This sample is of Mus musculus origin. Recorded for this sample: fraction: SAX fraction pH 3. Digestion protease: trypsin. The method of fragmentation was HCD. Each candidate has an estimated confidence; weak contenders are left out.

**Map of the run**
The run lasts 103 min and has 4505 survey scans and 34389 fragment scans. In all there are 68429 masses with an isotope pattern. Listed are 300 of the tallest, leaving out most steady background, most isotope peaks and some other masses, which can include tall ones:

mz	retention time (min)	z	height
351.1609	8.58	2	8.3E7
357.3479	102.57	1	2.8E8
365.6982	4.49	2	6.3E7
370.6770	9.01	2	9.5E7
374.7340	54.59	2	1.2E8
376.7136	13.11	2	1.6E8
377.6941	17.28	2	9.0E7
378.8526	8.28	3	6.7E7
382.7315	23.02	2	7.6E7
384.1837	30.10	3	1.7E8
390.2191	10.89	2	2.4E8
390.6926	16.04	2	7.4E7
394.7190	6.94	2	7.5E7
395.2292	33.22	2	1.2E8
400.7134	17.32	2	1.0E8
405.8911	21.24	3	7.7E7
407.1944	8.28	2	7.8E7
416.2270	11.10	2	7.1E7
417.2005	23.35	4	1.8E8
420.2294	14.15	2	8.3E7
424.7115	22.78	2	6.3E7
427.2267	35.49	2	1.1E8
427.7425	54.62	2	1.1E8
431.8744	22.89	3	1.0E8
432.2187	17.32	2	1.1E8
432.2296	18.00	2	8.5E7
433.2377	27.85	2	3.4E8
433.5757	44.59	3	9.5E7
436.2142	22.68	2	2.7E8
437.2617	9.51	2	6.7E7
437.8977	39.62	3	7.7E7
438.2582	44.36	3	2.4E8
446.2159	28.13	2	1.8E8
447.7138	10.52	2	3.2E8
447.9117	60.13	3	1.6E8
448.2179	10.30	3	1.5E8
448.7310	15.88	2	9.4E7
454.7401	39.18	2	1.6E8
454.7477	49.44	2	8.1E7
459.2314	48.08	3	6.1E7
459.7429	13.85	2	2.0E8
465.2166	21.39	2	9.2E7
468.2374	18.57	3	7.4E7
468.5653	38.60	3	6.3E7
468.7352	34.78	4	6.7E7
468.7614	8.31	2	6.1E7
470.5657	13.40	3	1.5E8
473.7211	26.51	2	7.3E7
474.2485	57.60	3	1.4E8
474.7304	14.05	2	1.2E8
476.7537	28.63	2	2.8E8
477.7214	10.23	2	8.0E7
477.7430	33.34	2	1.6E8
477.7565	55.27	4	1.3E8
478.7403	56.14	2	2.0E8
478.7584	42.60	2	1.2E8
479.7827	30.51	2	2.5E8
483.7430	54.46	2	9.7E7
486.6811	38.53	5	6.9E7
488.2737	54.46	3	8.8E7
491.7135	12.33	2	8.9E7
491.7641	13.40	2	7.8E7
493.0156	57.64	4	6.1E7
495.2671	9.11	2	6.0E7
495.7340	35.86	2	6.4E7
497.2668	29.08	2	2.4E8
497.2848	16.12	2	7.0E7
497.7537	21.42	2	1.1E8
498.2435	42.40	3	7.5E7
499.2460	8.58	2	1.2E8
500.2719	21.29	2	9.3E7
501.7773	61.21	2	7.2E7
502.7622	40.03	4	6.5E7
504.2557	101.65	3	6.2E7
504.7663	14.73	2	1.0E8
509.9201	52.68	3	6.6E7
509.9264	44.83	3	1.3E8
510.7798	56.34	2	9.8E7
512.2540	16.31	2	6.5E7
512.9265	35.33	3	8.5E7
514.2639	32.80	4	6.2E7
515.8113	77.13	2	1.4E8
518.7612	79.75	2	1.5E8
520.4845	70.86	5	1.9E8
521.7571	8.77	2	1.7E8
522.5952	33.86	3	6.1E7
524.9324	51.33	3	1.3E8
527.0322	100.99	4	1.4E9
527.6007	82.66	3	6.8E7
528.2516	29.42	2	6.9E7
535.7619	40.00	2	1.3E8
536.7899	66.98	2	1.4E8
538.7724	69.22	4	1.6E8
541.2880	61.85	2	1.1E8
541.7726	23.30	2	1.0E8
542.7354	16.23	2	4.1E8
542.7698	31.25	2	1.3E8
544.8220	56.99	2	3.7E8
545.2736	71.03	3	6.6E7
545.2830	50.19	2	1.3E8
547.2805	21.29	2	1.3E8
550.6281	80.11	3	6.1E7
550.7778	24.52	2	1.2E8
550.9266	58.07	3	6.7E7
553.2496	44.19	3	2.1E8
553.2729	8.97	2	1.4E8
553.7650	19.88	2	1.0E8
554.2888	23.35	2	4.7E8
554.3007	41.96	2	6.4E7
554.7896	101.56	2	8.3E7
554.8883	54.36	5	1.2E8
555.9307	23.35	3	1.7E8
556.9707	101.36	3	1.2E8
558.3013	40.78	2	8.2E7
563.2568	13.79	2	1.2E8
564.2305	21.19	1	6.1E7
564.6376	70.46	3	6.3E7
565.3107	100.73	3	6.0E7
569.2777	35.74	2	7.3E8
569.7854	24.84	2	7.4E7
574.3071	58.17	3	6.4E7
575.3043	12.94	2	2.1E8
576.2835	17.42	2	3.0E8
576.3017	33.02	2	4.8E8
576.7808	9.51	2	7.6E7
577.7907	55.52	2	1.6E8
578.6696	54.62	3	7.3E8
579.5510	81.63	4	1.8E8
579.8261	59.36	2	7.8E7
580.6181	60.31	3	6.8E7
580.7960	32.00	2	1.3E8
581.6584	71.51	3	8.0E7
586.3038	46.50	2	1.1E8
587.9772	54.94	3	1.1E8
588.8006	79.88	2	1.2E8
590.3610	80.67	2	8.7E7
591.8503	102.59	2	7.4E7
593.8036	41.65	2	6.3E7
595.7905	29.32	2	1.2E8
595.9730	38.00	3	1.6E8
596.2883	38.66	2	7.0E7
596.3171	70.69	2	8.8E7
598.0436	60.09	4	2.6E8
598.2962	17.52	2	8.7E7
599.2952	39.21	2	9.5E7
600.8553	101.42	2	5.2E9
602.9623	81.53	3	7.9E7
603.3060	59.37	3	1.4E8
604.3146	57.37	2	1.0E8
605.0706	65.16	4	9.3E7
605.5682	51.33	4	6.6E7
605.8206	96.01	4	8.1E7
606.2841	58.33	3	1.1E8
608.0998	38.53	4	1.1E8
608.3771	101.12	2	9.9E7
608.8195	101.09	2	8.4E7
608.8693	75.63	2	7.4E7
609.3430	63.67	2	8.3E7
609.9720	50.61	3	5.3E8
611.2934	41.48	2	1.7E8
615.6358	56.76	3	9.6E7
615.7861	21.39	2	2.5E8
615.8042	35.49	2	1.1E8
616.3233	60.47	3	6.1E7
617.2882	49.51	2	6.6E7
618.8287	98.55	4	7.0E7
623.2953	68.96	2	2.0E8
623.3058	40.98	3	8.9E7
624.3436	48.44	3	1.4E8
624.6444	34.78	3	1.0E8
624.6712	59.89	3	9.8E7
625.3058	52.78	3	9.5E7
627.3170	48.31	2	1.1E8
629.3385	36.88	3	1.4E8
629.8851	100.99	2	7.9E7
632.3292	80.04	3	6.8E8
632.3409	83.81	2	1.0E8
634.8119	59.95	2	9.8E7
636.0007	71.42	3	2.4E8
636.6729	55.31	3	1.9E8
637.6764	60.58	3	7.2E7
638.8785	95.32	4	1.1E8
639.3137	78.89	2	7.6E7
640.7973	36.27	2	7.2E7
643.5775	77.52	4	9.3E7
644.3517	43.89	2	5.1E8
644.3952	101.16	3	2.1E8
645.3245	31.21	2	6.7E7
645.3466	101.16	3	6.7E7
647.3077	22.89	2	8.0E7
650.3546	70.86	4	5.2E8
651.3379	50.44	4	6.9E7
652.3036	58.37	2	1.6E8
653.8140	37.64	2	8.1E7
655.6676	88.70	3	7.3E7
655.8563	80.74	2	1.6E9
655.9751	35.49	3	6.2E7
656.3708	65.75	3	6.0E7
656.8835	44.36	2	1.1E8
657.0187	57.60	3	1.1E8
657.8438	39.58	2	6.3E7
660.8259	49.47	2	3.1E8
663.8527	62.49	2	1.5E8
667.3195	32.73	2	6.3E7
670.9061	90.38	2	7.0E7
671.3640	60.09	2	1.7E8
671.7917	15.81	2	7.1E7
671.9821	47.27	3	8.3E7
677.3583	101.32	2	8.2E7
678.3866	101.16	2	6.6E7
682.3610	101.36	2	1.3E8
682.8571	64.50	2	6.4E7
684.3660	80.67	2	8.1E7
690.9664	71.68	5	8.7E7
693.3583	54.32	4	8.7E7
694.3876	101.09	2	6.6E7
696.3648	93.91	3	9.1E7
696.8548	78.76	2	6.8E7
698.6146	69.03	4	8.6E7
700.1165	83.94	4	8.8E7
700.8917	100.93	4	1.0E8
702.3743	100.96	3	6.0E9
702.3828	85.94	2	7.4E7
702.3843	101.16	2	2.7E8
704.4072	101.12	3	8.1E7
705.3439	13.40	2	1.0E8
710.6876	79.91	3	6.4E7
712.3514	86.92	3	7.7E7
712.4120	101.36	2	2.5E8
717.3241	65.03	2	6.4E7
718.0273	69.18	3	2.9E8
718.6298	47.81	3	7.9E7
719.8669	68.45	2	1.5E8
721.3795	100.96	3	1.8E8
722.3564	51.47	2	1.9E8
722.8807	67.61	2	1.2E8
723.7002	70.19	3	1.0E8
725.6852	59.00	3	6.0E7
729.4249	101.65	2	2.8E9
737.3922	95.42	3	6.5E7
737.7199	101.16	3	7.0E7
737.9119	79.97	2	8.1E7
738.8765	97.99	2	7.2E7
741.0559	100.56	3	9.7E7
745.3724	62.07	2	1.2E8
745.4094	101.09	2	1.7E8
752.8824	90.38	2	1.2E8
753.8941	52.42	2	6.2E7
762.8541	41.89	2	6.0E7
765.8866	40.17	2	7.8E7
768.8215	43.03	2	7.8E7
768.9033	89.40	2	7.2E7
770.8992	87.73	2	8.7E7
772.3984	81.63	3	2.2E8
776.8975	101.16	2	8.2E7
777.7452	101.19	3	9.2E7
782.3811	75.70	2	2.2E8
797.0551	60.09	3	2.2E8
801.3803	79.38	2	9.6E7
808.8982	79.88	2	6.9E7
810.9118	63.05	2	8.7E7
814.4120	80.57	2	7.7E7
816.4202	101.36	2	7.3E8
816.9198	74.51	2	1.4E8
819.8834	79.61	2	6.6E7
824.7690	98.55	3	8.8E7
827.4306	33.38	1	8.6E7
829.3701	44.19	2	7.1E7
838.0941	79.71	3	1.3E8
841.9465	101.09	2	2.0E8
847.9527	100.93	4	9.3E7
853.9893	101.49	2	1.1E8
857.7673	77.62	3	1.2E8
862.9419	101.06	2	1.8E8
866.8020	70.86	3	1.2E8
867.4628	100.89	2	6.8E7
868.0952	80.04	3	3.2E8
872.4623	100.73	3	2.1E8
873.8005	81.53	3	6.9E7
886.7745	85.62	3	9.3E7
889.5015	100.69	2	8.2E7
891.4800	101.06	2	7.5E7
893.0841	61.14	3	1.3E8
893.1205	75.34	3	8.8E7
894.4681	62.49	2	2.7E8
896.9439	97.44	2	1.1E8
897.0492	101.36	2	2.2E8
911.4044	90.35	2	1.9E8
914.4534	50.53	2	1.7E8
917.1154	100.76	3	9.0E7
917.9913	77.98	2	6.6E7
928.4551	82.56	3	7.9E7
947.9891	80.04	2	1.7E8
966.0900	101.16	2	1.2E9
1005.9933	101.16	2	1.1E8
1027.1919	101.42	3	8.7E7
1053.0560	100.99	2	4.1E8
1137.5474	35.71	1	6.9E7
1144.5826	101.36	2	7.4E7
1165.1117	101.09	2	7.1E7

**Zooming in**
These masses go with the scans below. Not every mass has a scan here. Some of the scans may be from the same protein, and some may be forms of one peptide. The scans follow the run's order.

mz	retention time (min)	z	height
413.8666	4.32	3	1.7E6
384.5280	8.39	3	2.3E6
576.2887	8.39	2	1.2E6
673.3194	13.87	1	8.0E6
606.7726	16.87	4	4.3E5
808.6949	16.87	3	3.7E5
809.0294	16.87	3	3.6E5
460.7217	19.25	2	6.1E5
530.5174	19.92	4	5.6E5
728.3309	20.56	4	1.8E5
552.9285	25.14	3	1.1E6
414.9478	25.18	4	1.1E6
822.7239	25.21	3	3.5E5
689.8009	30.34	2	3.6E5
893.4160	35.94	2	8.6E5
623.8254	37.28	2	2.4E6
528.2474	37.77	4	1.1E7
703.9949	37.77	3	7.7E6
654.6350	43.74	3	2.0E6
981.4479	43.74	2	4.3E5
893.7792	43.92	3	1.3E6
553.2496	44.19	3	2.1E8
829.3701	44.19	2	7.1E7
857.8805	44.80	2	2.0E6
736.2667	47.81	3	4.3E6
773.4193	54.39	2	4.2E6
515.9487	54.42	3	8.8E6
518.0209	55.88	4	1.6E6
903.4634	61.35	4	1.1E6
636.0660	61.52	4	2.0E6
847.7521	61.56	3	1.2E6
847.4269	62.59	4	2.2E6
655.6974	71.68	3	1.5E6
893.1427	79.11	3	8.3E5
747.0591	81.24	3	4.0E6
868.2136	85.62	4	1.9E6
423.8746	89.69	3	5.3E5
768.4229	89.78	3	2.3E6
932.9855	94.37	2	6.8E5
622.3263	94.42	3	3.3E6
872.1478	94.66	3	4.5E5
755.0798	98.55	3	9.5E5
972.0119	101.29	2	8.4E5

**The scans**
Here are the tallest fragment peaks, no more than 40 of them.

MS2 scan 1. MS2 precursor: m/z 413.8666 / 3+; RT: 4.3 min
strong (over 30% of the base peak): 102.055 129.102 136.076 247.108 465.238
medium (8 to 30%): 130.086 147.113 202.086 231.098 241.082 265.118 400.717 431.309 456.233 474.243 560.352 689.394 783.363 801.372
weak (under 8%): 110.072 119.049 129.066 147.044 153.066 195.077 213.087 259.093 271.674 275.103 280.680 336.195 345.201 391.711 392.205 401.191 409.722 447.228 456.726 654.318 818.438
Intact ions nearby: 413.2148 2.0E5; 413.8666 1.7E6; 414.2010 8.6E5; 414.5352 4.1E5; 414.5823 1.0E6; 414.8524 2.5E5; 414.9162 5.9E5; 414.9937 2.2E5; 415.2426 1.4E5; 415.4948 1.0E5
Ranked matches:
* EYEEEERKK [almost certain, 99%]
From: Hsp90 co-chaperone Cdc37 (Cdc37, Q61081)
Fragment matches:
mz,ion
136.076,immonium Y
102.055,a1
465.238,y7-H2O²⁺
129.102,y1-H2O
400.717,y6-H2O²⁺
147.113,y1
130.086,y1-NH3
689.394,y5
241.082,int EE-H2O
265.118,a2
231.098,int EE-CO
560.352,y4
431.309,y3
474.243,y7²⁺
336.195,y5-H2O²⁺
409.722,y6²⁺
275.103,b2-H2O
345.201,y5²⁺
280.680,y4²⁺
271.674,y4-H2O²⁺
259.093,int EE
818.438,y6

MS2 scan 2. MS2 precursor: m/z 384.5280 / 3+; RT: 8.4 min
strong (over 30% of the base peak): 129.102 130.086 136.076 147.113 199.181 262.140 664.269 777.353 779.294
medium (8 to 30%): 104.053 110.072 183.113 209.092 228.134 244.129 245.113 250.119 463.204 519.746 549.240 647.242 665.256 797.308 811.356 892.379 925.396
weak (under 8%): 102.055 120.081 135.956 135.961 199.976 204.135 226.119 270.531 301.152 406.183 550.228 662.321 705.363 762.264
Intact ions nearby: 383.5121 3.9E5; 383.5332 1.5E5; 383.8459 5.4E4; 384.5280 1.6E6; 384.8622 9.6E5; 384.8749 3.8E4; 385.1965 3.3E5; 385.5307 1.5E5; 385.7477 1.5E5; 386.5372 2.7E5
Ranked matches:
* IINYRDDDK [almost certain, 99%]
From: Ubiquitin carboxyl-terminal hydrolase 7 (Usp7, Q6A4J8)
Fragment matches:
mz,ion
262.140,y2
129.102,y1-H2O
130.086,y1-NH3
147.113,y1
199.181,a2
136.076,immonium Y
463.204,y7²⁺
811.356,y6
925.396,y7
519.746,y8²⁺
549.240,int NYRD
228.134,int IN
244.129,y2-H2O
245.113,y2-NH3
550.228,int YRDD
406.183,y6²⁺

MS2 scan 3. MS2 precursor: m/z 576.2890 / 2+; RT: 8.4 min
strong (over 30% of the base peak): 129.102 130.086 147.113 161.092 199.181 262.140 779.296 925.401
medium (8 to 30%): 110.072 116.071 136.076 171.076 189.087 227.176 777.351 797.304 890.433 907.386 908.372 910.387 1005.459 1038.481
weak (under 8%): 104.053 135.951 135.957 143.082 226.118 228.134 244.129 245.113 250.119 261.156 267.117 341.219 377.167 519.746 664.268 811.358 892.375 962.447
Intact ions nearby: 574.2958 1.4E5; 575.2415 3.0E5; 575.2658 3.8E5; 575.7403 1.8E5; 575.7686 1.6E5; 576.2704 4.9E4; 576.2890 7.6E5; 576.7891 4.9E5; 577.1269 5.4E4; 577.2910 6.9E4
The same neutral mass as scan 2, in a different charge state and at about the same time. Recurring here: scan 2's y1, y2, y6, y7 and y8²⁺.
Ranked matches:
* IINYRDDDK [almost certain, 99%]
From: Ubiquitin carboxyl-terminal hydrolase 7 (Usp7, Q6A4J8)
Fragment matches:
mz,ion
199.181,a2
925.401,y7
129.102,y1-H2O
147.113,y1
130.086,y1-NH3
262.140,y2
1038.481,y8
890.433,b7
908.372,y7-NH3
136.076,immonium Y
1005.459,b8
227.176,b2
907.386,y7-H2O
811.358,y6
245.113,y2-NH3
341.219,b3
228.134,int IN
244.129,y2-H2O
519.746,y8²⁺
377.167,y3

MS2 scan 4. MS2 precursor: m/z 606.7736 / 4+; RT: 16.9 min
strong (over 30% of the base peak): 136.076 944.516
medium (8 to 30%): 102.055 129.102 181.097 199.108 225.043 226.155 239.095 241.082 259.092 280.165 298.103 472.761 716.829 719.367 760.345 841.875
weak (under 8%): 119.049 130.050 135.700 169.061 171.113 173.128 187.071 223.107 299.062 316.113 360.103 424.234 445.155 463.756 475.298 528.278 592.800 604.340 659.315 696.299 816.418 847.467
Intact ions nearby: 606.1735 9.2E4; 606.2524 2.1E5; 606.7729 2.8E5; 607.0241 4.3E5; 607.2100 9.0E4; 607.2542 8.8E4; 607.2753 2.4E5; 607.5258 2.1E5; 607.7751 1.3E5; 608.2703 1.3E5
Ranked matches:
* EGEEPTVYSDDEEPKDETARK [almost certain, 99%]
From: Membrane-associated progesterone receptor component 1 (Pgrmc1, O55022)
Fragment matches:
mz,ion
136.076,immonium Y
944.516,y8
241.082,int EE-H2O
760.345,y13²⁺
841.875,y14²⁺
298.103,b3-H2O
472.761,y8²⁺
129.102,y1-H2O
181.097,int PT-H2O
102.055,a1
719.367,y6
199.108,int PT
226.155,int PK
716.829,y12²⁺
259.092,int EE
171.113,int PT-CO
316.113,b3
659.315,y11²⁺
592.800,y10-H2O²⁺
424.234,y7²⁺
528.278,y9-H2O²⁺
604.340,y5
169.061,b2-H2O
475.298,y4
445.155,b4
360.103,int DDE
847.467,y7
463.756,y8-H2O²⁺
187.071,b2

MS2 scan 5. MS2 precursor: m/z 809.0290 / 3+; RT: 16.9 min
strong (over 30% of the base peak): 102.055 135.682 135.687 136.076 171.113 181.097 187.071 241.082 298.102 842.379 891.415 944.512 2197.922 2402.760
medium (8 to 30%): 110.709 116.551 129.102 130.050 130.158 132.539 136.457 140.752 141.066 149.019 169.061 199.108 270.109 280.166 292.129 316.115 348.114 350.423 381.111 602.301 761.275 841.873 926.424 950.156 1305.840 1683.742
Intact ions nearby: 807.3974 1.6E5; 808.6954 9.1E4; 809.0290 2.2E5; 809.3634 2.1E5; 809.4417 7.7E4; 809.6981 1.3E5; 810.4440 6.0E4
Ranked matches:
* EGEEPTVYSDDEEPKDETARK as its M+1 isotope [highly likely, 90%]
From: Membrane-associated progesterone receptor component 1 (Pgrmc1, O55022)
Fragment matches:
mz,ion
944.512,y8
136.076,immonium Y
298.102,b3-H2O
842.379,y14²⁺ isotope
891.415,y15²⁺
102.055,a1
187.071,b2
316.115,b3
841.873,y14²⁺
129.102,y1-H2O
169.061,b2-H2O

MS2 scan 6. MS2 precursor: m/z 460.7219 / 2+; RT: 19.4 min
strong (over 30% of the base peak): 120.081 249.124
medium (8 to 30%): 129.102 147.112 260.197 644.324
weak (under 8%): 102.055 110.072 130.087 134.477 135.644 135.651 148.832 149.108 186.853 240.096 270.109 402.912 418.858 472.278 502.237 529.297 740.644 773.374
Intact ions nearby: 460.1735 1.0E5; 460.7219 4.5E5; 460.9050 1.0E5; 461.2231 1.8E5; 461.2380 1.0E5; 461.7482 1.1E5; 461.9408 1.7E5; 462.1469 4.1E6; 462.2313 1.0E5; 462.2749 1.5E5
Ranked matches:
* FEDGPDLK [almost certain, 99%]
From: Sorting nexin-7 (Snx7, Q9CY18)
Fragment matches:
mz,ion
120.081,immonium F
249.124,a2
129.102,y1-H2O
260.197,y2
644.324,y6
147.112,y1
130.087,y1-NH3
529.297,y5
270.109,int DGP
472.278,y4
102.055,immonium E
773.374,y7

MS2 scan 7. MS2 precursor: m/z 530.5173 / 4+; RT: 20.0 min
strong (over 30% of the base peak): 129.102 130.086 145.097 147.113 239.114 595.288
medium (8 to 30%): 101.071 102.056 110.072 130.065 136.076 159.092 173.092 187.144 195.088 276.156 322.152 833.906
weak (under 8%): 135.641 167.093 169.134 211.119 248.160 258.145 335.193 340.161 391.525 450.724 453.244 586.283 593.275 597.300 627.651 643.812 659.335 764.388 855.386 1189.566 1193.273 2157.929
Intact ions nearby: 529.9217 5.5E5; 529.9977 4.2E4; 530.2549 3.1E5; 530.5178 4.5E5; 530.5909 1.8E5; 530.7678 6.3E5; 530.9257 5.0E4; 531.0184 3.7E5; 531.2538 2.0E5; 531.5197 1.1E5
Ranked matches:
* THTIWYKPVREDEESTK [almost certain, 99%]
From: E3 ubiquitin-protein ligase TRIP12 (Trip12, G5E870)
Fragment matches:
mz,ion
129.102,y1-H2O
595.288,y10²⁺
147.113,y1
239.114,b2
130.086,y1-NH3
110.072,immonium H
136.076,immonium Y
322.152,b3-H2O
102.056,immonium E
833.906,y13²⁺
340.161,b3
335.193,y3
586.283,y10-H2O²⁺
597.300,int PVRED
659.335,y11²⁺
248.160,y2
211.119,a2
593.275,y5
1189.566,y10
453.244,b4
627.651,y15³⁺

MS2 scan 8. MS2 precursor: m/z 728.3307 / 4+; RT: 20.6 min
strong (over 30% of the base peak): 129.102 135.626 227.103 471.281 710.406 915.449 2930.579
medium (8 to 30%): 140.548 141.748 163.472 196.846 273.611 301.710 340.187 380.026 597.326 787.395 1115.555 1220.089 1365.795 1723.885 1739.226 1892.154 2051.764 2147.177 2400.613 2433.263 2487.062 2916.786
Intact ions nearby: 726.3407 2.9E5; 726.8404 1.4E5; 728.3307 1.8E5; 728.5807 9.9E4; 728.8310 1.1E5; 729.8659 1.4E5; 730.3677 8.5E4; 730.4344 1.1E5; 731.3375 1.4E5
Ranked matches:
* TKTEEDETSEDANC(cam)LALSGHDKTETK as its M+1 isotope [about even, 60%]
From: Poly(A) polymerase alpha (Papola, Q61183), if the peptide is right
Fragment matches:
mz,ion
129.102,y1-H2O
915.449,y8
787.395,y14²⁺
1115.555,y10

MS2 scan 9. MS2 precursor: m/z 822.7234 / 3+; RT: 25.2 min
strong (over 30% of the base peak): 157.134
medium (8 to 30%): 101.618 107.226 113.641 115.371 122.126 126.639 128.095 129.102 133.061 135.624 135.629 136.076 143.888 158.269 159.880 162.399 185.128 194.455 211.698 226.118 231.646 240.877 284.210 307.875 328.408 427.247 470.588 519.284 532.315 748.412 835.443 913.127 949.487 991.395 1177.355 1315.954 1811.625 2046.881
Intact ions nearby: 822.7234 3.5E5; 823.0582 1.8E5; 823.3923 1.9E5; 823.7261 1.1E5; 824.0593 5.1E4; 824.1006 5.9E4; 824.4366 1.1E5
Ranked matches:
* AIEPQKEEADENYNSVNTRMK [about even, 60%]
From: Syntaxin-4 (Stx4, P70452), if the peptide is right
Fragment matches:
mz,ion
157.134,a2
136.076,immonium Y
129.102,y1-H2O
185.128,b2
949.487,y8
835.443,y7
748.412,y6

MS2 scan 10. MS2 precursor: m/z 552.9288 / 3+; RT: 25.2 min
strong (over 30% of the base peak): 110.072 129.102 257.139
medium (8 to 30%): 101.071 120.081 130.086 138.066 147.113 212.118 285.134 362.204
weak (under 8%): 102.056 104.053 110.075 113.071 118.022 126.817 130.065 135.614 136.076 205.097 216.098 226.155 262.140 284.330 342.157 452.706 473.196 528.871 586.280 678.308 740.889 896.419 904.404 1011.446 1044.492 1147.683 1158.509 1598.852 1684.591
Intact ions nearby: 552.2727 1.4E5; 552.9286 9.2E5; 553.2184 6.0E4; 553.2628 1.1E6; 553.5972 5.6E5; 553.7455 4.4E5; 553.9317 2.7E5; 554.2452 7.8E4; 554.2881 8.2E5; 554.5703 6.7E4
Ranked matches:
* HFGMLHRWDDSQK [almost certain, 99%]
From: Hsp90 co-chaperone Cdc37 (Cdc37, Q61081)
Fragment matches:
mz,ion
110.072,immonium H
129.102,y1-H2O
257.139,a2
147.113,y1
130.086,y1-NH3
285.134,b2
120.081,immonium F
101.071,immonium Q
362.204,y3
104.053,immonium M
678.308,y11-NH3²⁺
216.098,int SQ
473.196,b4
205.097,int FG
342.157,b3
586.280,b5

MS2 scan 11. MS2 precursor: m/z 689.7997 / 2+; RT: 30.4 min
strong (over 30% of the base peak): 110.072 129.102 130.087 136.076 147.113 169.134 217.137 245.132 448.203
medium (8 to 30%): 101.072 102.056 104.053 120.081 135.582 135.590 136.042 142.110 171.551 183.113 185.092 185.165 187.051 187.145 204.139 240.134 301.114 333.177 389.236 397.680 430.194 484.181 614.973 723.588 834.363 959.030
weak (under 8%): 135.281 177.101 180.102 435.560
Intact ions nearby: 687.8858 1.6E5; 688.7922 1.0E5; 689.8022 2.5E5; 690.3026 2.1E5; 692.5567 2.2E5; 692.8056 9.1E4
Ranked matches: no confident match

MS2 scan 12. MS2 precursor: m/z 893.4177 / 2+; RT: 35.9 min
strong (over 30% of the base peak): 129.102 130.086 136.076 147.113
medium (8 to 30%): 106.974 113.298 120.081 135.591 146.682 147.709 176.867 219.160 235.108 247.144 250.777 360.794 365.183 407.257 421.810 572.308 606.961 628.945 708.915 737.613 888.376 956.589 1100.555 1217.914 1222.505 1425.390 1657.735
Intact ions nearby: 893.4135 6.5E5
Ranked matches:
* KAYAEFYRNYDSMK [about even, 60%]
From: Cytochrome c oxidase subunit 6C (Cox6c, Q9CPQ1), if the peptide is right
Fragment matches:
mz,ion
129.102,y1-H2O
136.076,immonium Y
147.113,y1
130.086,y1-NH3
120.081,immonium F
365.183,y3
1657.735,y13

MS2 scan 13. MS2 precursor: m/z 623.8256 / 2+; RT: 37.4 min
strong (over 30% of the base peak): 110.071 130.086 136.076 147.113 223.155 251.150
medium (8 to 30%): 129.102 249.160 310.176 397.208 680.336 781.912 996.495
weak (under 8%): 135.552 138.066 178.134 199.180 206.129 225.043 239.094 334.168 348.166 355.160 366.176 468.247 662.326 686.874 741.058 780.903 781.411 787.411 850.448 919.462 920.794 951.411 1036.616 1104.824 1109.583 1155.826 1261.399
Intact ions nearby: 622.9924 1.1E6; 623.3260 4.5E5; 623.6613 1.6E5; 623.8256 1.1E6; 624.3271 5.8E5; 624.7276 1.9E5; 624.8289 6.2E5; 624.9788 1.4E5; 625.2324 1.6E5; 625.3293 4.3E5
Ranked matches:
* HLDLSNVASYK [almost certain, 99%]
From: Protein kinase C and casein kinase substrate in neurons protein 2 (Pacsin2, Q9WVE8)
Fragment matches:
mz,ion
110.071,immonium H
223.155,a2
136.076,immonium Y
251.150,b2
130.086,y1-NH3
147.113,y1
129.102,y1-H2O
996.495,y9
680.336,b6
397.208,y3
310.176,y2
919.462,b9-H2O
366.176,b3
348.166,b3-H2O
850.448,b8
468.247,y4
662.326,b6-H2O
1109.583,y10

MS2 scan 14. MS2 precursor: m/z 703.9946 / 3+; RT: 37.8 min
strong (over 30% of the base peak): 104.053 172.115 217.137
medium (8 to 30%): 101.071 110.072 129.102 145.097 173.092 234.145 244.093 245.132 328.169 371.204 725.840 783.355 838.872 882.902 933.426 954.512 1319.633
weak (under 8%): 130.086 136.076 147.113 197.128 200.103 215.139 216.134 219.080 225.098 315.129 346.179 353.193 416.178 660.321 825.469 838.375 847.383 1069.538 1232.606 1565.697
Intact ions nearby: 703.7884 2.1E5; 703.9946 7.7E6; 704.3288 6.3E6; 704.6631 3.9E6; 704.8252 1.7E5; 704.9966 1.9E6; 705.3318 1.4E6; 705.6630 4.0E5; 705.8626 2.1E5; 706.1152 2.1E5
Ranked matches:
* MLTAQDMSYDEARNLHSK [almost certain, 99%]
From: Spectrin beta chain, non-erythrocytic 1 (Sptbn1, Q62261)
Fragment matches:
mz,ion
217.137,a2
104.053,immonium M
110.072,immonium H
245.132,b2
234.145,y2
145.097,int TA-CO
101.071,immonium Q
244.093,int QD
129.102,y1-H2O
725.840,y12²⁺
173.092,int TA
933.426,y16²⁺
371.204,y3
783.355,y13²⁺
1319.633,y11
882.902,y15²⁺
328.169,b3-H2O
954.512,y8
838.872,y14-NH3²⁺
315.129,int AQD
346.179,b3
660.321,y11²⁺
136.076,immonium Y
1069.538,y9
225.098,int HS
825.469,y7
147.113,y1
130.086,y1-NH3
200.103,int AQ
216.134,y2-H2O
838.375,y14-H2O²⁺
416.178,int TAQD
847.383,y14²⁺
215.139,int LT
219.080,int MS
353.193,y3-H2O
1232.606,y10
197.128,int LT-H2O
1565.697,y13

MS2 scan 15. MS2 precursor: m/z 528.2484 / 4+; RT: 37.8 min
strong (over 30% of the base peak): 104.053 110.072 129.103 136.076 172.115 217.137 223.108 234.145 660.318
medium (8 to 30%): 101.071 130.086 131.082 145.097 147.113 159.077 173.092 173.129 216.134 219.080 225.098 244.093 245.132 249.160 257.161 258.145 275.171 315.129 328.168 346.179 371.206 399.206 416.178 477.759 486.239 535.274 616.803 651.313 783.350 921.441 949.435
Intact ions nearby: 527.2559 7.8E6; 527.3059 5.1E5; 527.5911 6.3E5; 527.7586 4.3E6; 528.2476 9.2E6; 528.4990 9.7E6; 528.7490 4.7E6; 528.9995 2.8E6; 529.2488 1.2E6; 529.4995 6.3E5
The same neutral mass as scan 14, in a different charge state and at about the same time. The peaks in common include that scan's b2, b3, y1, y2, y3, y11²⁺ and y13²⁺.
Ranked matches:
* MLTAQDMSYDEARNLHSK [almost certain, 99%]
From: Spectrin beta chain, non-erythrocytic 1 (Sptbn1, Q62261)
Fragment matches:
mz,ion
104.053,immonium M
110.072,immonium H
217.137,a2
136.076,immonium Y
234.145,y2
129.103,y1-H2O
660.318,y11²⁺
245.132,b2
145.097,int TA-CO
346.179,b3
147.113,y1
244.093,int QD
535.274,y9²⁺
328.168,b3-H2O
101.071,immonium Q
616.803,y10²⁺
173.092,int TA
416.178,int TAQD
219.080,int MS
783.350,y13²⁺
399.206,b4-H2O
477.759,y8²⁺
130.086,y1-NH3
225.098,int HS
216.134,y2-H2O
315.129,int AQD
371.206,y3
651.313,y11-H2O²⁺

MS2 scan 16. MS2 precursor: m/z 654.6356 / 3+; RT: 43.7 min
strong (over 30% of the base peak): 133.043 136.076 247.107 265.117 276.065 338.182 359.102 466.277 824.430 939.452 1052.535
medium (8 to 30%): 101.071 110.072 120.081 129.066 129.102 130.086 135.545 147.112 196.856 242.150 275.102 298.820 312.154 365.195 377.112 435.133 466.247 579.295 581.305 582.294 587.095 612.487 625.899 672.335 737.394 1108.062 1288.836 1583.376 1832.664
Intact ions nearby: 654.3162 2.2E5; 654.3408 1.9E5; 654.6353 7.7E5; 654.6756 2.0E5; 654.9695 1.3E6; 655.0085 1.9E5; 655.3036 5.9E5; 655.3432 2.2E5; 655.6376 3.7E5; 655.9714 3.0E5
Ranked matches:
* EYC(cam)DTLQLDSGVDYRK [highly likely, 90%]
From: AFG1-like ATPase (Afg1l, Q3V384)
Fragment matches:
mz,ion
136.076,immonium Y
133.043,immonium C(cam)
466.277,y3
265.117,a2
824.430,y7
1052.535,y9
939.452,y8
276.065,int C(cam)D
359.102,int C(cam)DT-H2O
129.102,y1-H2O
377.112,int C(cam)DT
275.102,b2-H2O
435.133,b3-H2O
242.150,int LQ
581.305,y4
737.394,y6
130.086,y1-NH3
147.112,y1
101.071,immonium Q

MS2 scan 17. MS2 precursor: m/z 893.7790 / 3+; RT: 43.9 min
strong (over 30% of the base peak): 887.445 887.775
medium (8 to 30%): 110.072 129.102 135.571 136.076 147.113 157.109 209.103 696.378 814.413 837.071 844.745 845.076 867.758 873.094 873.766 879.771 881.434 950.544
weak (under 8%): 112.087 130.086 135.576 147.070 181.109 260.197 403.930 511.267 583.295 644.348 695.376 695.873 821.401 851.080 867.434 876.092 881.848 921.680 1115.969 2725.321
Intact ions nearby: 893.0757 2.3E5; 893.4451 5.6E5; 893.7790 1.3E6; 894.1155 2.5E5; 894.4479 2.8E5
Ranked matches: no reliable match

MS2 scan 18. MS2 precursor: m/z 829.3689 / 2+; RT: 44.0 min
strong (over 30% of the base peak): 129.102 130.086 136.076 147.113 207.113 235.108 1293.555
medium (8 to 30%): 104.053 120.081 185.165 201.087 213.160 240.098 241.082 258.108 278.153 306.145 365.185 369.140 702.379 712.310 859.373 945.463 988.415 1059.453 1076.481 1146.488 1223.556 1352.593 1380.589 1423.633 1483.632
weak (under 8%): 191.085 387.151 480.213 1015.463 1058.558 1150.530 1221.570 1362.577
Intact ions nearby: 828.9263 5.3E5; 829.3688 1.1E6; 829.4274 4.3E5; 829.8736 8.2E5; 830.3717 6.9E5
Ranked matches:
* AYAEFYRNYDSMK [almost certain, 99%]
From: Cytochrome c oxidase subunit 6C (Cox6c, Q9CPQ1)
Fragment matches:
mz,ion
207.113,a2
136.076,immonium Y
235.108,b2
147.113,y1
1293.555,b10
130.086,y1-NH3
129.102,y1-H2O
365.185,y3
1059.453,y8-NH3
1423.633,y11
1380.589,b11
306.145,b3
104.053,immonium M
278.153,y2
1223.556,y9
1352.593,y10
201.087,int AE
1076.481,y8
120.081,immonium F
1362.577,b11-H2O
1015.463,b8
480.213,y4

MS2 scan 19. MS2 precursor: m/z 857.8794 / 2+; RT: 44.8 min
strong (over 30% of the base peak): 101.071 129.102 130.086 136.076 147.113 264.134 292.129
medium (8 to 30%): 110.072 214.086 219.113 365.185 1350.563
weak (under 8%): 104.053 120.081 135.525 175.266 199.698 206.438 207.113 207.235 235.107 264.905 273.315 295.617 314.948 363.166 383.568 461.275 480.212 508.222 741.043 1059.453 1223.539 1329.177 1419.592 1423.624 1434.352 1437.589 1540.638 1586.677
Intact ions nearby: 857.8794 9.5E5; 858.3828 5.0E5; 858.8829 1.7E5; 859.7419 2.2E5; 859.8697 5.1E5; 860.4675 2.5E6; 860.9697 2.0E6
Against scan 18, this peptide measures about 57.02 Da heavier. The peaks in common include that scan's y1, y3, y4, y9 and y11. Shifted by that mass: that scan's b2 to 292.129, b3 to 363.166, b10 to 1350.563, b11 to 1437.589.
Ranked matches:
* (cam)-AYAEFYRNYDSMK [more likely than not, 80%]
From: Cytochrome c oxidase subunit 6C (Cox6c, Q9CPQ1), if the peptide is right
Fragment matches:
mz,ion
264.134,a2
136.076,immonium Y
101.071,a1
129.102,y1-H2O
147.113,y1
292.129,b2
130.086,y1-NH3
1350.563,b10
365.185,y3
1059.453,y8-NH3
104.053,immonium M
120.081,immonium F
1586.677,y12
1423.624,y11
363.166,b3
1223.539,y9
207.113,int YA-CO
235.107,int YA
480.212,y4
1419.592,b11-H2O
1437.589,b11

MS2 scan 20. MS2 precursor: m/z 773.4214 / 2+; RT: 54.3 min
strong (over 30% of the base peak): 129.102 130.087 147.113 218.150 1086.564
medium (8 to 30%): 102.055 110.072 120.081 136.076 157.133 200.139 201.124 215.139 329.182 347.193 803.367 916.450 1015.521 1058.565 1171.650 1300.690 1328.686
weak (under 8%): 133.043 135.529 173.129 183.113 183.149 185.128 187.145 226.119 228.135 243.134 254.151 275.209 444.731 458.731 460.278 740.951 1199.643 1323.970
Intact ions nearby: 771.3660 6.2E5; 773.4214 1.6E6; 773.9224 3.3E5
Ranked matches:
* LTGMERDLVAIEAK [almost certain, 99%]
From: Spectrin beta chain, non-erythrocytic 1 (Sptbn1, Q62261)
Fragment matches:
mz,ion
129.102,y1-H2O
218.150,y2
147.113,y1
1086.564,b10
130.087,y1-NH3
329.182,y3-H2O
1328.686,b12
200.139,y2-H2O
1015.521,b9
1171.650,a11
1300.690,a12
1058.565,a10
803.367,b7
916.450,b8
347.193,y3
201.124,y2-NH3
102.055,immonium E
157.133,int AI-CO
215.139,b2
1199.643,b11
460.278,y4
187.145,a2
254.151,b3-H2O
243.134,int IE
458.731,b8²⁺
185.128,int AI

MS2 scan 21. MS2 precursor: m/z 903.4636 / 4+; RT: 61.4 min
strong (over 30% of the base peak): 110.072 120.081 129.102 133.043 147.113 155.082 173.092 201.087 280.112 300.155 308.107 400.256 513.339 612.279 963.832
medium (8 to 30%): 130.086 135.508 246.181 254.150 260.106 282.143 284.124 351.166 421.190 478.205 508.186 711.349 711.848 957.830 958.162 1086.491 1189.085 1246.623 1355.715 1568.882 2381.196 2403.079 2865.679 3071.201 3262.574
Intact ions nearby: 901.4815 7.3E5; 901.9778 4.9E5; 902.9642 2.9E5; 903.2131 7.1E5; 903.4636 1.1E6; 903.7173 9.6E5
Ranked matches:
* EAVC(cam)FIPGEGHTLQEHHVVLVEGGRTQDLPGVK as its M+2 isotope [highly likely, 90%]
From: Small ribosomal subunit protein uS12m (Mrps12, O35680)
Fragment matches:
mz,ion
201.087,b2
400.256,y4
280.112,int C(cam)F-CO
308.107,int C(cam)F
963.832,y27³⁺
147.113,y1
129.102,y1-H2O
110.072,immonium H
173.092,a2
133.043,immonium C(cam)
155.082,int PG
513.339,y5
120.081,immonium F
300.155,b3
260.106,int VC(cam)
254.150,int PGV
478.205,int PGEGH
130.086,y1-NH3
284.124,int PGE
246.181,y2
1355.715,y13
282.143,b3-H2O
421.190,int C(cam)FI

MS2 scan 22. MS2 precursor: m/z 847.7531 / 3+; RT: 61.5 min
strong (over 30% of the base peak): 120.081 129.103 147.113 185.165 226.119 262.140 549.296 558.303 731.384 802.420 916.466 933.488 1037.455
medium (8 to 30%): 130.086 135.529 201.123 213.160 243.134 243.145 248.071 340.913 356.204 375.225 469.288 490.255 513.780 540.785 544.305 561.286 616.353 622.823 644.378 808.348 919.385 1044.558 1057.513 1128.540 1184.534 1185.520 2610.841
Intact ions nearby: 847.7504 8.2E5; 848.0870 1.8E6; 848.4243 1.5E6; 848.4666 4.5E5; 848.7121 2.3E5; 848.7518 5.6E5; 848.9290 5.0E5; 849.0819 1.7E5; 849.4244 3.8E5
Ranked matches:
* AQRLFDANKAELFTQSC(cam)ADLDK [almost certain, 99%]
From: Spectrin beta chain, non-erythrocytic 1 (Sptbn1, Q62261)
Fragment matches:
mz,ion
731.384,b6
129.103,y1-H2O
916.466,b8
549.296,b10-H2O²⁺
262.140,y2
558.303,b10²⁺
147.113,y1
1037.455,y9
802.420,b7
120.081,immonium F
622.823,b11²⁺
375.225,y3
808.348,y7
490.255,y4
130.086,y1-NH3
1044.558,b9
919.385,y8-NH3
616.353,b5
469.288,b4
243.134,int EL
561.286,y5
243.145,int NK
1184.534,y10
356.204,b3
248.071,int SC(cam)
513.780,b9-H2O²⁺

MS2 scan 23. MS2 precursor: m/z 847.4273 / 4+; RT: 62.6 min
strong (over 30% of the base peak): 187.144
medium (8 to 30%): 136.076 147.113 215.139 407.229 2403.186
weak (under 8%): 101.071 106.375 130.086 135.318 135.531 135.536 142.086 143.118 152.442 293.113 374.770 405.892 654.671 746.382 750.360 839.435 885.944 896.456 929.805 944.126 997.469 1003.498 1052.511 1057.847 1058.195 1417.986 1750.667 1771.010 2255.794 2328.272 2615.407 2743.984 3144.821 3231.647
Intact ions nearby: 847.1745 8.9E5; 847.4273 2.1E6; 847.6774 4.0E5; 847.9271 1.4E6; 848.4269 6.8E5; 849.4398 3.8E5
Ranked matches:
* TLYENFQRGLAVSDNGPC(cam)LGYRKPNQPYK as its M+1 isotope [highly likely, 90%]
From: Long-chain-fatty-acid--CoA ligase 5 (Acsl5, Q8JZR0)
Fragment matches:
mz,ion
187.144,a2
136.076,immonium Y
215.139,b2
407.229,y3
147.113,y1
1052.511,b8
1057.847,y27³⁺
293.113,int YE
1003.498,y26³⁺
896.456,y15²⁺
746.382,y6
101.071,immonium Q
130.086,y1-NH3
839.435,y14²⁺
997.469,y17²⁺

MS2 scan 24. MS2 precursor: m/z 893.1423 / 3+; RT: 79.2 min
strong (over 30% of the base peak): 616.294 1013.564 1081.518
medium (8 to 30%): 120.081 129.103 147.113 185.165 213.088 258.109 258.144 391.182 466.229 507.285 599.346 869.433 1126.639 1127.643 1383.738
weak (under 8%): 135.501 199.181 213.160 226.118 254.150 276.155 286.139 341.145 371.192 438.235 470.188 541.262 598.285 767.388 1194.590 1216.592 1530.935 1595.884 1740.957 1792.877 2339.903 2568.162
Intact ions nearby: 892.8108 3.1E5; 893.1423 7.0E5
Ranked matches:
* VLEDSRTVLIAADVLPDGPVPQDEK as its M+1 isotope [almost certain, 99%]
From: Coiled-coil domain-containing protein 134 (Ccdc134, Q8C7V8)
Fragment matches:
mz,ion
616.294,y5
1013.564,b9
1081.518,y10
869.433,y8
1383.738,b13
129.103,y1-H2O
185.165,a2
507.285,b9²⁺
147.113,y1
258.109,int AAD
258.144,y2-H2O
466.229,int PDGPV
1127.643,b10 isotope
1126.639,b10
391.182,y3
599.346,b11²⁺
213.088,int PD
286.139,int ADV
213.160,b2
341.145,int PQD
1595.884,b15
276.155,y2
1194.590,y11
470.188,int PQDE
371.192,int IAAD
254.150,int GPV
598.285,y5-H2O
541.262,y10²⁺
226.118,int PQ

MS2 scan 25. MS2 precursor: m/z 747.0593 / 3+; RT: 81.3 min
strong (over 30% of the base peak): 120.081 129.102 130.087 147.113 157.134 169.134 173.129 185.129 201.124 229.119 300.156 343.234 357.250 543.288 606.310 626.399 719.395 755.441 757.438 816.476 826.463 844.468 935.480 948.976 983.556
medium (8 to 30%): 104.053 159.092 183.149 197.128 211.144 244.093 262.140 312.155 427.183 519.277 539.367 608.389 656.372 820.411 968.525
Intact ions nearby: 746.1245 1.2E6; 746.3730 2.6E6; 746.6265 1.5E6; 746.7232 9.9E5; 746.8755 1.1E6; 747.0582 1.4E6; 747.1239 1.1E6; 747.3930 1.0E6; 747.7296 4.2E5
Ranked matches:
* RSLADLVLDQC(cam)PDRAWPVK [highly likely, 90%]
From: NACHT, LRR and PYD domains-containing protein 6 (Nlrp6, Q91WS2)
Fragment matches:
mz,ion
147.113,y1
129.102,y1-H2O
300.156,int LAD
130.087,y1-NH3
948.976,b16²⁺
983.556,b9
543.288,b5
755.441,b7
343.234,y3
656.372,b6
968.525,y8
159.092,immonium W
820.411,b14²⁺

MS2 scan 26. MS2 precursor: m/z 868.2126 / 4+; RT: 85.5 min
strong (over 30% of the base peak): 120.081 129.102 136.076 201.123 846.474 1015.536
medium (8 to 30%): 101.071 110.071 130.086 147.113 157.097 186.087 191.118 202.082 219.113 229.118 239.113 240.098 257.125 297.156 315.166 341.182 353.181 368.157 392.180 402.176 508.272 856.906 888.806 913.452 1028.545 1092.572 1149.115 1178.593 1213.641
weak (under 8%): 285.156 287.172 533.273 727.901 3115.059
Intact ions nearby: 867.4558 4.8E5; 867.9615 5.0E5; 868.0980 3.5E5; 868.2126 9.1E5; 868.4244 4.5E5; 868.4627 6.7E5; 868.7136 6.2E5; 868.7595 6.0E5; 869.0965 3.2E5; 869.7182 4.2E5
Ranked matches:
* FANSLVGVQQQLQAFNTYRTVEKPPKFTEK as its M+1 isotope [about even, 55%]
From: Spectrin beta chain, non-erythrocytic 1 (Sptbn1, Q62261), if the peptide is right
Fragment matches:
mz,ion
136.076,immonium Y
120.081,immonium F
201.123,int SL
846.474,y7
129.102,y1-H2O
229.118,int VE
191.118,a2
1092.572,y18²⁺
147.113,y1
219.113,b2
257.125,int QQ
1149.115,y19²⁺
101.071,immonium Q
297.156,int NSL-H2O
202.082,int NS
315.166,int NSL
157.097,int VG
1028.545,y17²⁺
402.176,b4-H2O
130.086,y1-NH3
186.087,int AN
533.273,b5
285.156,int GVQ

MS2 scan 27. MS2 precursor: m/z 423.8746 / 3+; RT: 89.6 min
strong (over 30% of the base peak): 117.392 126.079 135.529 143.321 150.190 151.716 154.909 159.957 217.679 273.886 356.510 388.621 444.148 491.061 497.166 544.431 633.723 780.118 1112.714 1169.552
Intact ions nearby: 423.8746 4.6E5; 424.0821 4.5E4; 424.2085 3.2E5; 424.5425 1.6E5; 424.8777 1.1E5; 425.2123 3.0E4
Ranked matches: no peptide assigned

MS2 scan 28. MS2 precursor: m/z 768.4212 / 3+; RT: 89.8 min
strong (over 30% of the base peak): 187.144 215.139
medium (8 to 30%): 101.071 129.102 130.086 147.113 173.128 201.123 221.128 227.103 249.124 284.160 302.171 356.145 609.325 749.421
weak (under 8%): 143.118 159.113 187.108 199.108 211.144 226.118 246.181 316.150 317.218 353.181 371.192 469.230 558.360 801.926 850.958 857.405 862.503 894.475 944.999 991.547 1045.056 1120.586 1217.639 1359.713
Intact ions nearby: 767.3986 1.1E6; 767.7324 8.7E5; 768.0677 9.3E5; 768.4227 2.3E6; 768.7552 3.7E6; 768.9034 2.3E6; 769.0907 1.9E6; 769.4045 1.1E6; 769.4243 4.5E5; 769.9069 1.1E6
Ranked matches:
* TLSLTSVELSENSLRDLQAVK [almost certain, 99%]
From: NACHT, LRR and PYD domains-containing protein 6 (Nlrp6, Q91WS2)
Fragment matches:
mz,ion
187.144,a2
215.139,b2
284.160,b3-H2O
147.113,y1
302.171,b3
201.123,int LS
130.086,y1-NH3
173.128,int LS-CO
129.102,y1-H2O
101.071,immonium Q
1359.713,y12
317.218,y3
246.181,y2
1045.056,y19²⁺
159.113,y3²⁺
316.150,int SVE
944.999,y17²⁺
894.475,y16²⁺
187.108,int SV
558.360,y5
850.958,y15²⁺
Probably co-isolated: TFAPEEISAMVLTK/2 at m/z 768.90, with b2 249.124, y7 749.421, y8 862.503, y9 991.547, y10 1120.586, y11 1217.639

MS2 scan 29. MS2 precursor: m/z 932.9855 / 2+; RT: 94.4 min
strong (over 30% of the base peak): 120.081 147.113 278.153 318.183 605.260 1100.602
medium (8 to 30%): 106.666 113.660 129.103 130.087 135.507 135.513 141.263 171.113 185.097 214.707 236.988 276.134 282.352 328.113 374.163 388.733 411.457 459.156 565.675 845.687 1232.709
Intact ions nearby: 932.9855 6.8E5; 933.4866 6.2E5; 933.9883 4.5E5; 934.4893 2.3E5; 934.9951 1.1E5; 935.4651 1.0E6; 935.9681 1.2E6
Ranked matches:
* IGFFQGDIRLLPDDMK [highly likely, 90%]
From: Long-chain-fatty-acid--CoA ligase 5 (Acsl5, Q8JZR0)
Fragment matches:
mz,ion
120.081,immonium F
278.153,y2
147.113,y1
605.260,y5
318.183,b3
129.103,y1-H2O
328.113,int PDD
459.156,int PDDM
130.087,y1-NH3
276.134,int FQ
171.113,b2

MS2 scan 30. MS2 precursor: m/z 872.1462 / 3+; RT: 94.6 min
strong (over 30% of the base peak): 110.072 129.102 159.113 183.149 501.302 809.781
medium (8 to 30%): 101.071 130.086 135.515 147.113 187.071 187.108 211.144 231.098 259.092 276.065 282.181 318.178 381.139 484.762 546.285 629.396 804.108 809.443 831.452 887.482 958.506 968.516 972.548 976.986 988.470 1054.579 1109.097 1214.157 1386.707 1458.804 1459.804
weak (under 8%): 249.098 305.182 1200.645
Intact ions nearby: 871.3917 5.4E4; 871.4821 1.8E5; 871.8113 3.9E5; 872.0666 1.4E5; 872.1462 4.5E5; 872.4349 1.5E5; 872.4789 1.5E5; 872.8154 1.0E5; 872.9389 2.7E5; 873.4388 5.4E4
Ranked matches:
* SVPLALQRVFYELQHSDKPVGTK as its M+2 isotope [about even, 40%]
* SVPLALQ(deam)RVFYELQHSDKPVGTK as its M+1 isotope [less likely, 25%]
* SVPLALQRVFYELQ(deam)HSDKPVGTK as its M+1 isotope [less likely, 25%]
From: Ubiquitin carboxyl-terminal hydrolase 7 (Usp7, Q6A4J8)
Fragment matches (best match):
mz,ion
159.113,a2
809.781,y21³⁺ isotope
110.072,immonium H
129.102,y1-H2O
501.302,y5
183.149,int PL-CO
147.113,y1
211.144,int PL
831.452,y8
130.086,y1-NH3
187.108,b2
629.396,y6
809.443,y21³⁺
968.516,y9
484.762,y9²⁺
282.181,int PLA
101.071,immonium Q
305.182,y3

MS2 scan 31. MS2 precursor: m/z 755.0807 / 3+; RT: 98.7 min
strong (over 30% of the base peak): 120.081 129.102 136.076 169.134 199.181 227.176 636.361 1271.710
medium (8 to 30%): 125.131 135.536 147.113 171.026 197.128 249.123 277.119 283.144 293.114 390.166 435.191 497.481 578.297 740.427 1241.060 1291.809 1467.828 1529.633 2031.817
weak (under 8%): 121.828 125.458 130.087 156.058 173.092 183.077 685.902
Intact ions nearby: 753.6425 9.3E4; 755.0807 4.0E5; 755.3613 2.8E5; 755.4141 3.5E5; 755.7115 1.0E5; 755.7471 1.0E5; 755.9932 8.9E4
Ranked matches:
* LIEFYEPVPAVEMTRQVLK as its M+1 isotope [highly likely, 90%]
From: NACHT, LRR and PYD domains-containing protein 6 (Nlrp6, Q91WS2)
Fragment matches:
mz,ion
199.181,a2
636.361,y11²⁺
136.076,immonium Y
227.176,b2
120.081,immonium F
169.134,int PV-CO
1271.710,y11
129.102,y1-H2O
293.114,int YE
197.128,int PV
249.123,int EF-CO
147.113,y1
1467.828,y13
277.119,int EF
390.166,int YEP
130.087,y1-NH3
685.902,y12²⁺

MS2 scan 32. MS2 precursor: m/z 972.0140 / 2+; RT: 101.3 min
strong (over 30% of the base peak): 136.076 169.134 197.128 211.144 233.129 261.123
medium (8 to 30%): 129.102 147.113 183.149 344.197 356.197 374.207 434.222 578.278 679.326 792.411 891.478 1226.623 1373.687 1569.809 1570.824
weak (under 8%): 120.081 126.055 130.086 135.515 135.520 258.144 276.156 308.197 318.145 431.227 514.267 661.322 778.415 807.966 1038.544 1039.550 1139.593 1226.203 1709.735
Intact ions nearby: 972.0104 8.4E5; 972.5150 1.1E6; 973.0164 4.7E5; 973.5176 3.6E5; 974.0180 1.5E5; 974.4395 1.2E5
Ranked matches:
* YPLPVFSTFVLTGSSAEK [almost certain, 99%]
From: DENN domain-containing protein 4C (Dennd4c, A6H8H2)
Fragment matches:
mz,ion
261.123,b2
233.129,a2
169.134,int PV-CO
197.128,int PV
136.076,immonium Y
211.144,int PL
679.326,y7
183.149,int PL-CO
344.197,int PVF
1570.824,y15 isotope
792.411,y8
891.478,y9
1569.809,y15
578.278,y6
147.113,y1
1226.623,y12
374.207,b3
434.222,y4
129.102,y1-H2O
1373.687,y13
356.197,b3-H2O
130.086,y1-NH3
258.144,y2-H2O
120.081,immonium F
431.227,int PVFS
1039.550,y10 isotope
1038.544,y10
276.156,y2
308.197,int PLP
1139.593,y11

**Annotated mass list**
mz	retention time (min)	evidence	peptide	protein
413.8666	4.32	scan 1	EYEEEERKK	Cdc37
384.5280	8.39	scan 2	IINYRDDDK	Usp7
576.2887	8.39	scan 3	IINYRDDDK	Usp7
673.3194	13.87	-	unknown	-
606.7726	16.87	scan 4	EGEEPTVYSDDEEPKDETARK	Pgrmc1
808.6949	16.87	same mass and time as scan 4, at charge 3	EGEEPTVYSDDEEPKDETARK	Pgrmc1
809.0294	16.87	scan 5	EGEEPTVYSDDEEPKDETARK as its M+1 isotope	Pgrmc1
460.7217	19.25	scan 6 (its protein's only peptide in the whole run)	FEDGPDLK	Snx7 (rests on one peptide)
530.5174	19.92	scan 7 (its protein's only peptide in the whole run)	THTIWYKPVREDEESTK	Trip12 (rests on one peptide)
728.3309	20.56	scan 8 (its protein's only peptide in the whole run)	TKTEEDETSEDANC(cam)LALSGHDKTETK as its M+1 isotope (uncertain)	Papola, if the peptide is right (rests on one peptide)
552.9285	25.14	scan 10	HFGMLHRWDDSQK	Cdc37
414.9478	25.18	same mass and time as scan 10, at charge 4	HFGMLHRWDDSQK	Cdc37
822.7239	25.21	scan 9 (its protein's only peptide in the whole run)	AIEPQKEEADENYNSVNTRMK (uncertain)	Stx4, if the peptide is right (rests on one peptide)
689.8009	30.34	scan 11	unknown	-
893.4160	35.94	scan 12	KAYAEFYRNYDSMK (uncertain)	Cox6c, if the peptide is right
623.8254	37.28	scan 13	HLDLSNVASYK	Pacsin2
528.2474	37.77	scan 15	MLTAQDMSYDEARNLHSK	Sptbn1
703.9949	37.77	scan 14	MLTAQDMSYDEARNLHSK	Sptbn1
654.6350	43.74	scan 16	EYC(cam)DTLQLDSGVDYRK	Afg1l
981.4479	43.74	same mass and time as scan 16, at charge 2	EYC(cam)DTLQLDSGVDYRK	Afg1l
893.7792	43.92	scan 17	unknown	-
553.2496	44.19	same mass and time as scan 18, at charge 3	AYAEFYRNYDSMK	Cox6c
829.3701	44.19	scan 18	AYAEFYRNYDSMK	Cox6c
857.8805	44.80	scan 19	(cam)-AYAEFYRNYDSMK (uncertain)	Cox6c, if the peptide is right
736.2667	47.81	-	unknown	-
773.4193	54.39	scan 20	LTGMERDLVAIEAK	Sptbn1
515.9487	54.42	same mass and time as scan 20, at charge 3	LTGMERDLVAIEAK	Sptbn1
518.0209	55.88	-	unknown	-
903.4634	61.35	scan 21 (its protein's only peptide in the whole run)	EAVC(cam)FIPGEGHTLQEHHVVLVEGGRTQDLPGVK as its M+2 isotope	Mrps12 (rests on one peptide)
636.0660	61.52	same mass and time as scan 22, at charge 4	AQRLFDANKAELFTQSC(cam)ADLDK	Sptbn1
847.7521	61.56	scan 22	AQRLFDANKAELFTQSC(cam)ADLDK	Sptbn1
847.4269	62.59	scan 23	TLYENFQRGLAVSDNGPC(cam)LGYRKPNQPYK as its M+1 isotope	Acsl5
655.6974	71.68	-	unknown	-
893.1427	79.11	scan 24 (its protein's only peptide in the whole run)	VLEDSRTVLIAADVLPDGPVPQDEK as its M+1 isotope	Ccdc134 (rests on one peptide)
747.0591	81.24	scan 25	RSLADLVLDQC(cam)PDRAWPVK	Nlrp6
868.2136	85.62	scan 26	FANSLVGVQQQLQAFNTYRTVEKPPKFTEK as its M+1 isotope (uncertain)	Sptbn1, if the peptide is right
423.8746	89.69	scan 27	unknown	-
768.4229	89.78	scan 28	TLSLTSVELSENSLRDLQAVK	Nlrp6
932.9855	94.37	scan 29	IGFFQGDIRLLPDDMK	Acsl5
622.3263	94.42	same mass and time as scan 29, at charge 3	IGFFQGDIRLLPDDMK	Acsl5
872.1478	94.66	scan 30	SVPLALQRVFYELQHSDKPVGTK as its M+2 isotope (uncertain)	Usp7
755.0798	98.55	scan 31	LIEFYEPVPAVEMTRQVLK as its M+1 isotope	Nlrp6
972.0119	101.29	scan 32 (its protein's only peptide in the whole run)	YPLPVFSTFVLTGSSAEK	Dennd4c (rests on one peptide)

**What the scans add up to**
- Scans 1 and 10: 2 peptides of Hsp90 co-chaperone Cdc37 (Cdc37, Q61081). These scans cover residues 162-174 and 278-286 of its 379 residues.
- Scans 2, 3 and 30: 2 peptides of Ubiquitin carboxyl-terminal hydrolase 7 (Usp7, Q6A4J8). These scans cover residues 141-149 and 256-278 of its 1103 residues.
- Scans 14, 15, 20 and 22: 3 peptides of Spectrin beta chain, non-erythrocytic 1 (Sptbn1, Q62261). These scans cover residues 998-1011, 1295-1312 and 1373-1394 of its 2363 residues. Scan 26 may belong here too.
- Scans 23 and 29: 2 peptides of Long-chain-fatty-acid--CoA ligase 5 (Acsl5, Q8JZR0). These scans cover residues 76-104 and 326-341 of its 683 residues.
- Scans 25, 28 and 31: 3 peptides of NACHT, LRR and PYD domains-containing protein 6 (Nlrp6, Q91WS2). These scans cover residues 65-83, 245-263 and 837-857 of its 869 residues.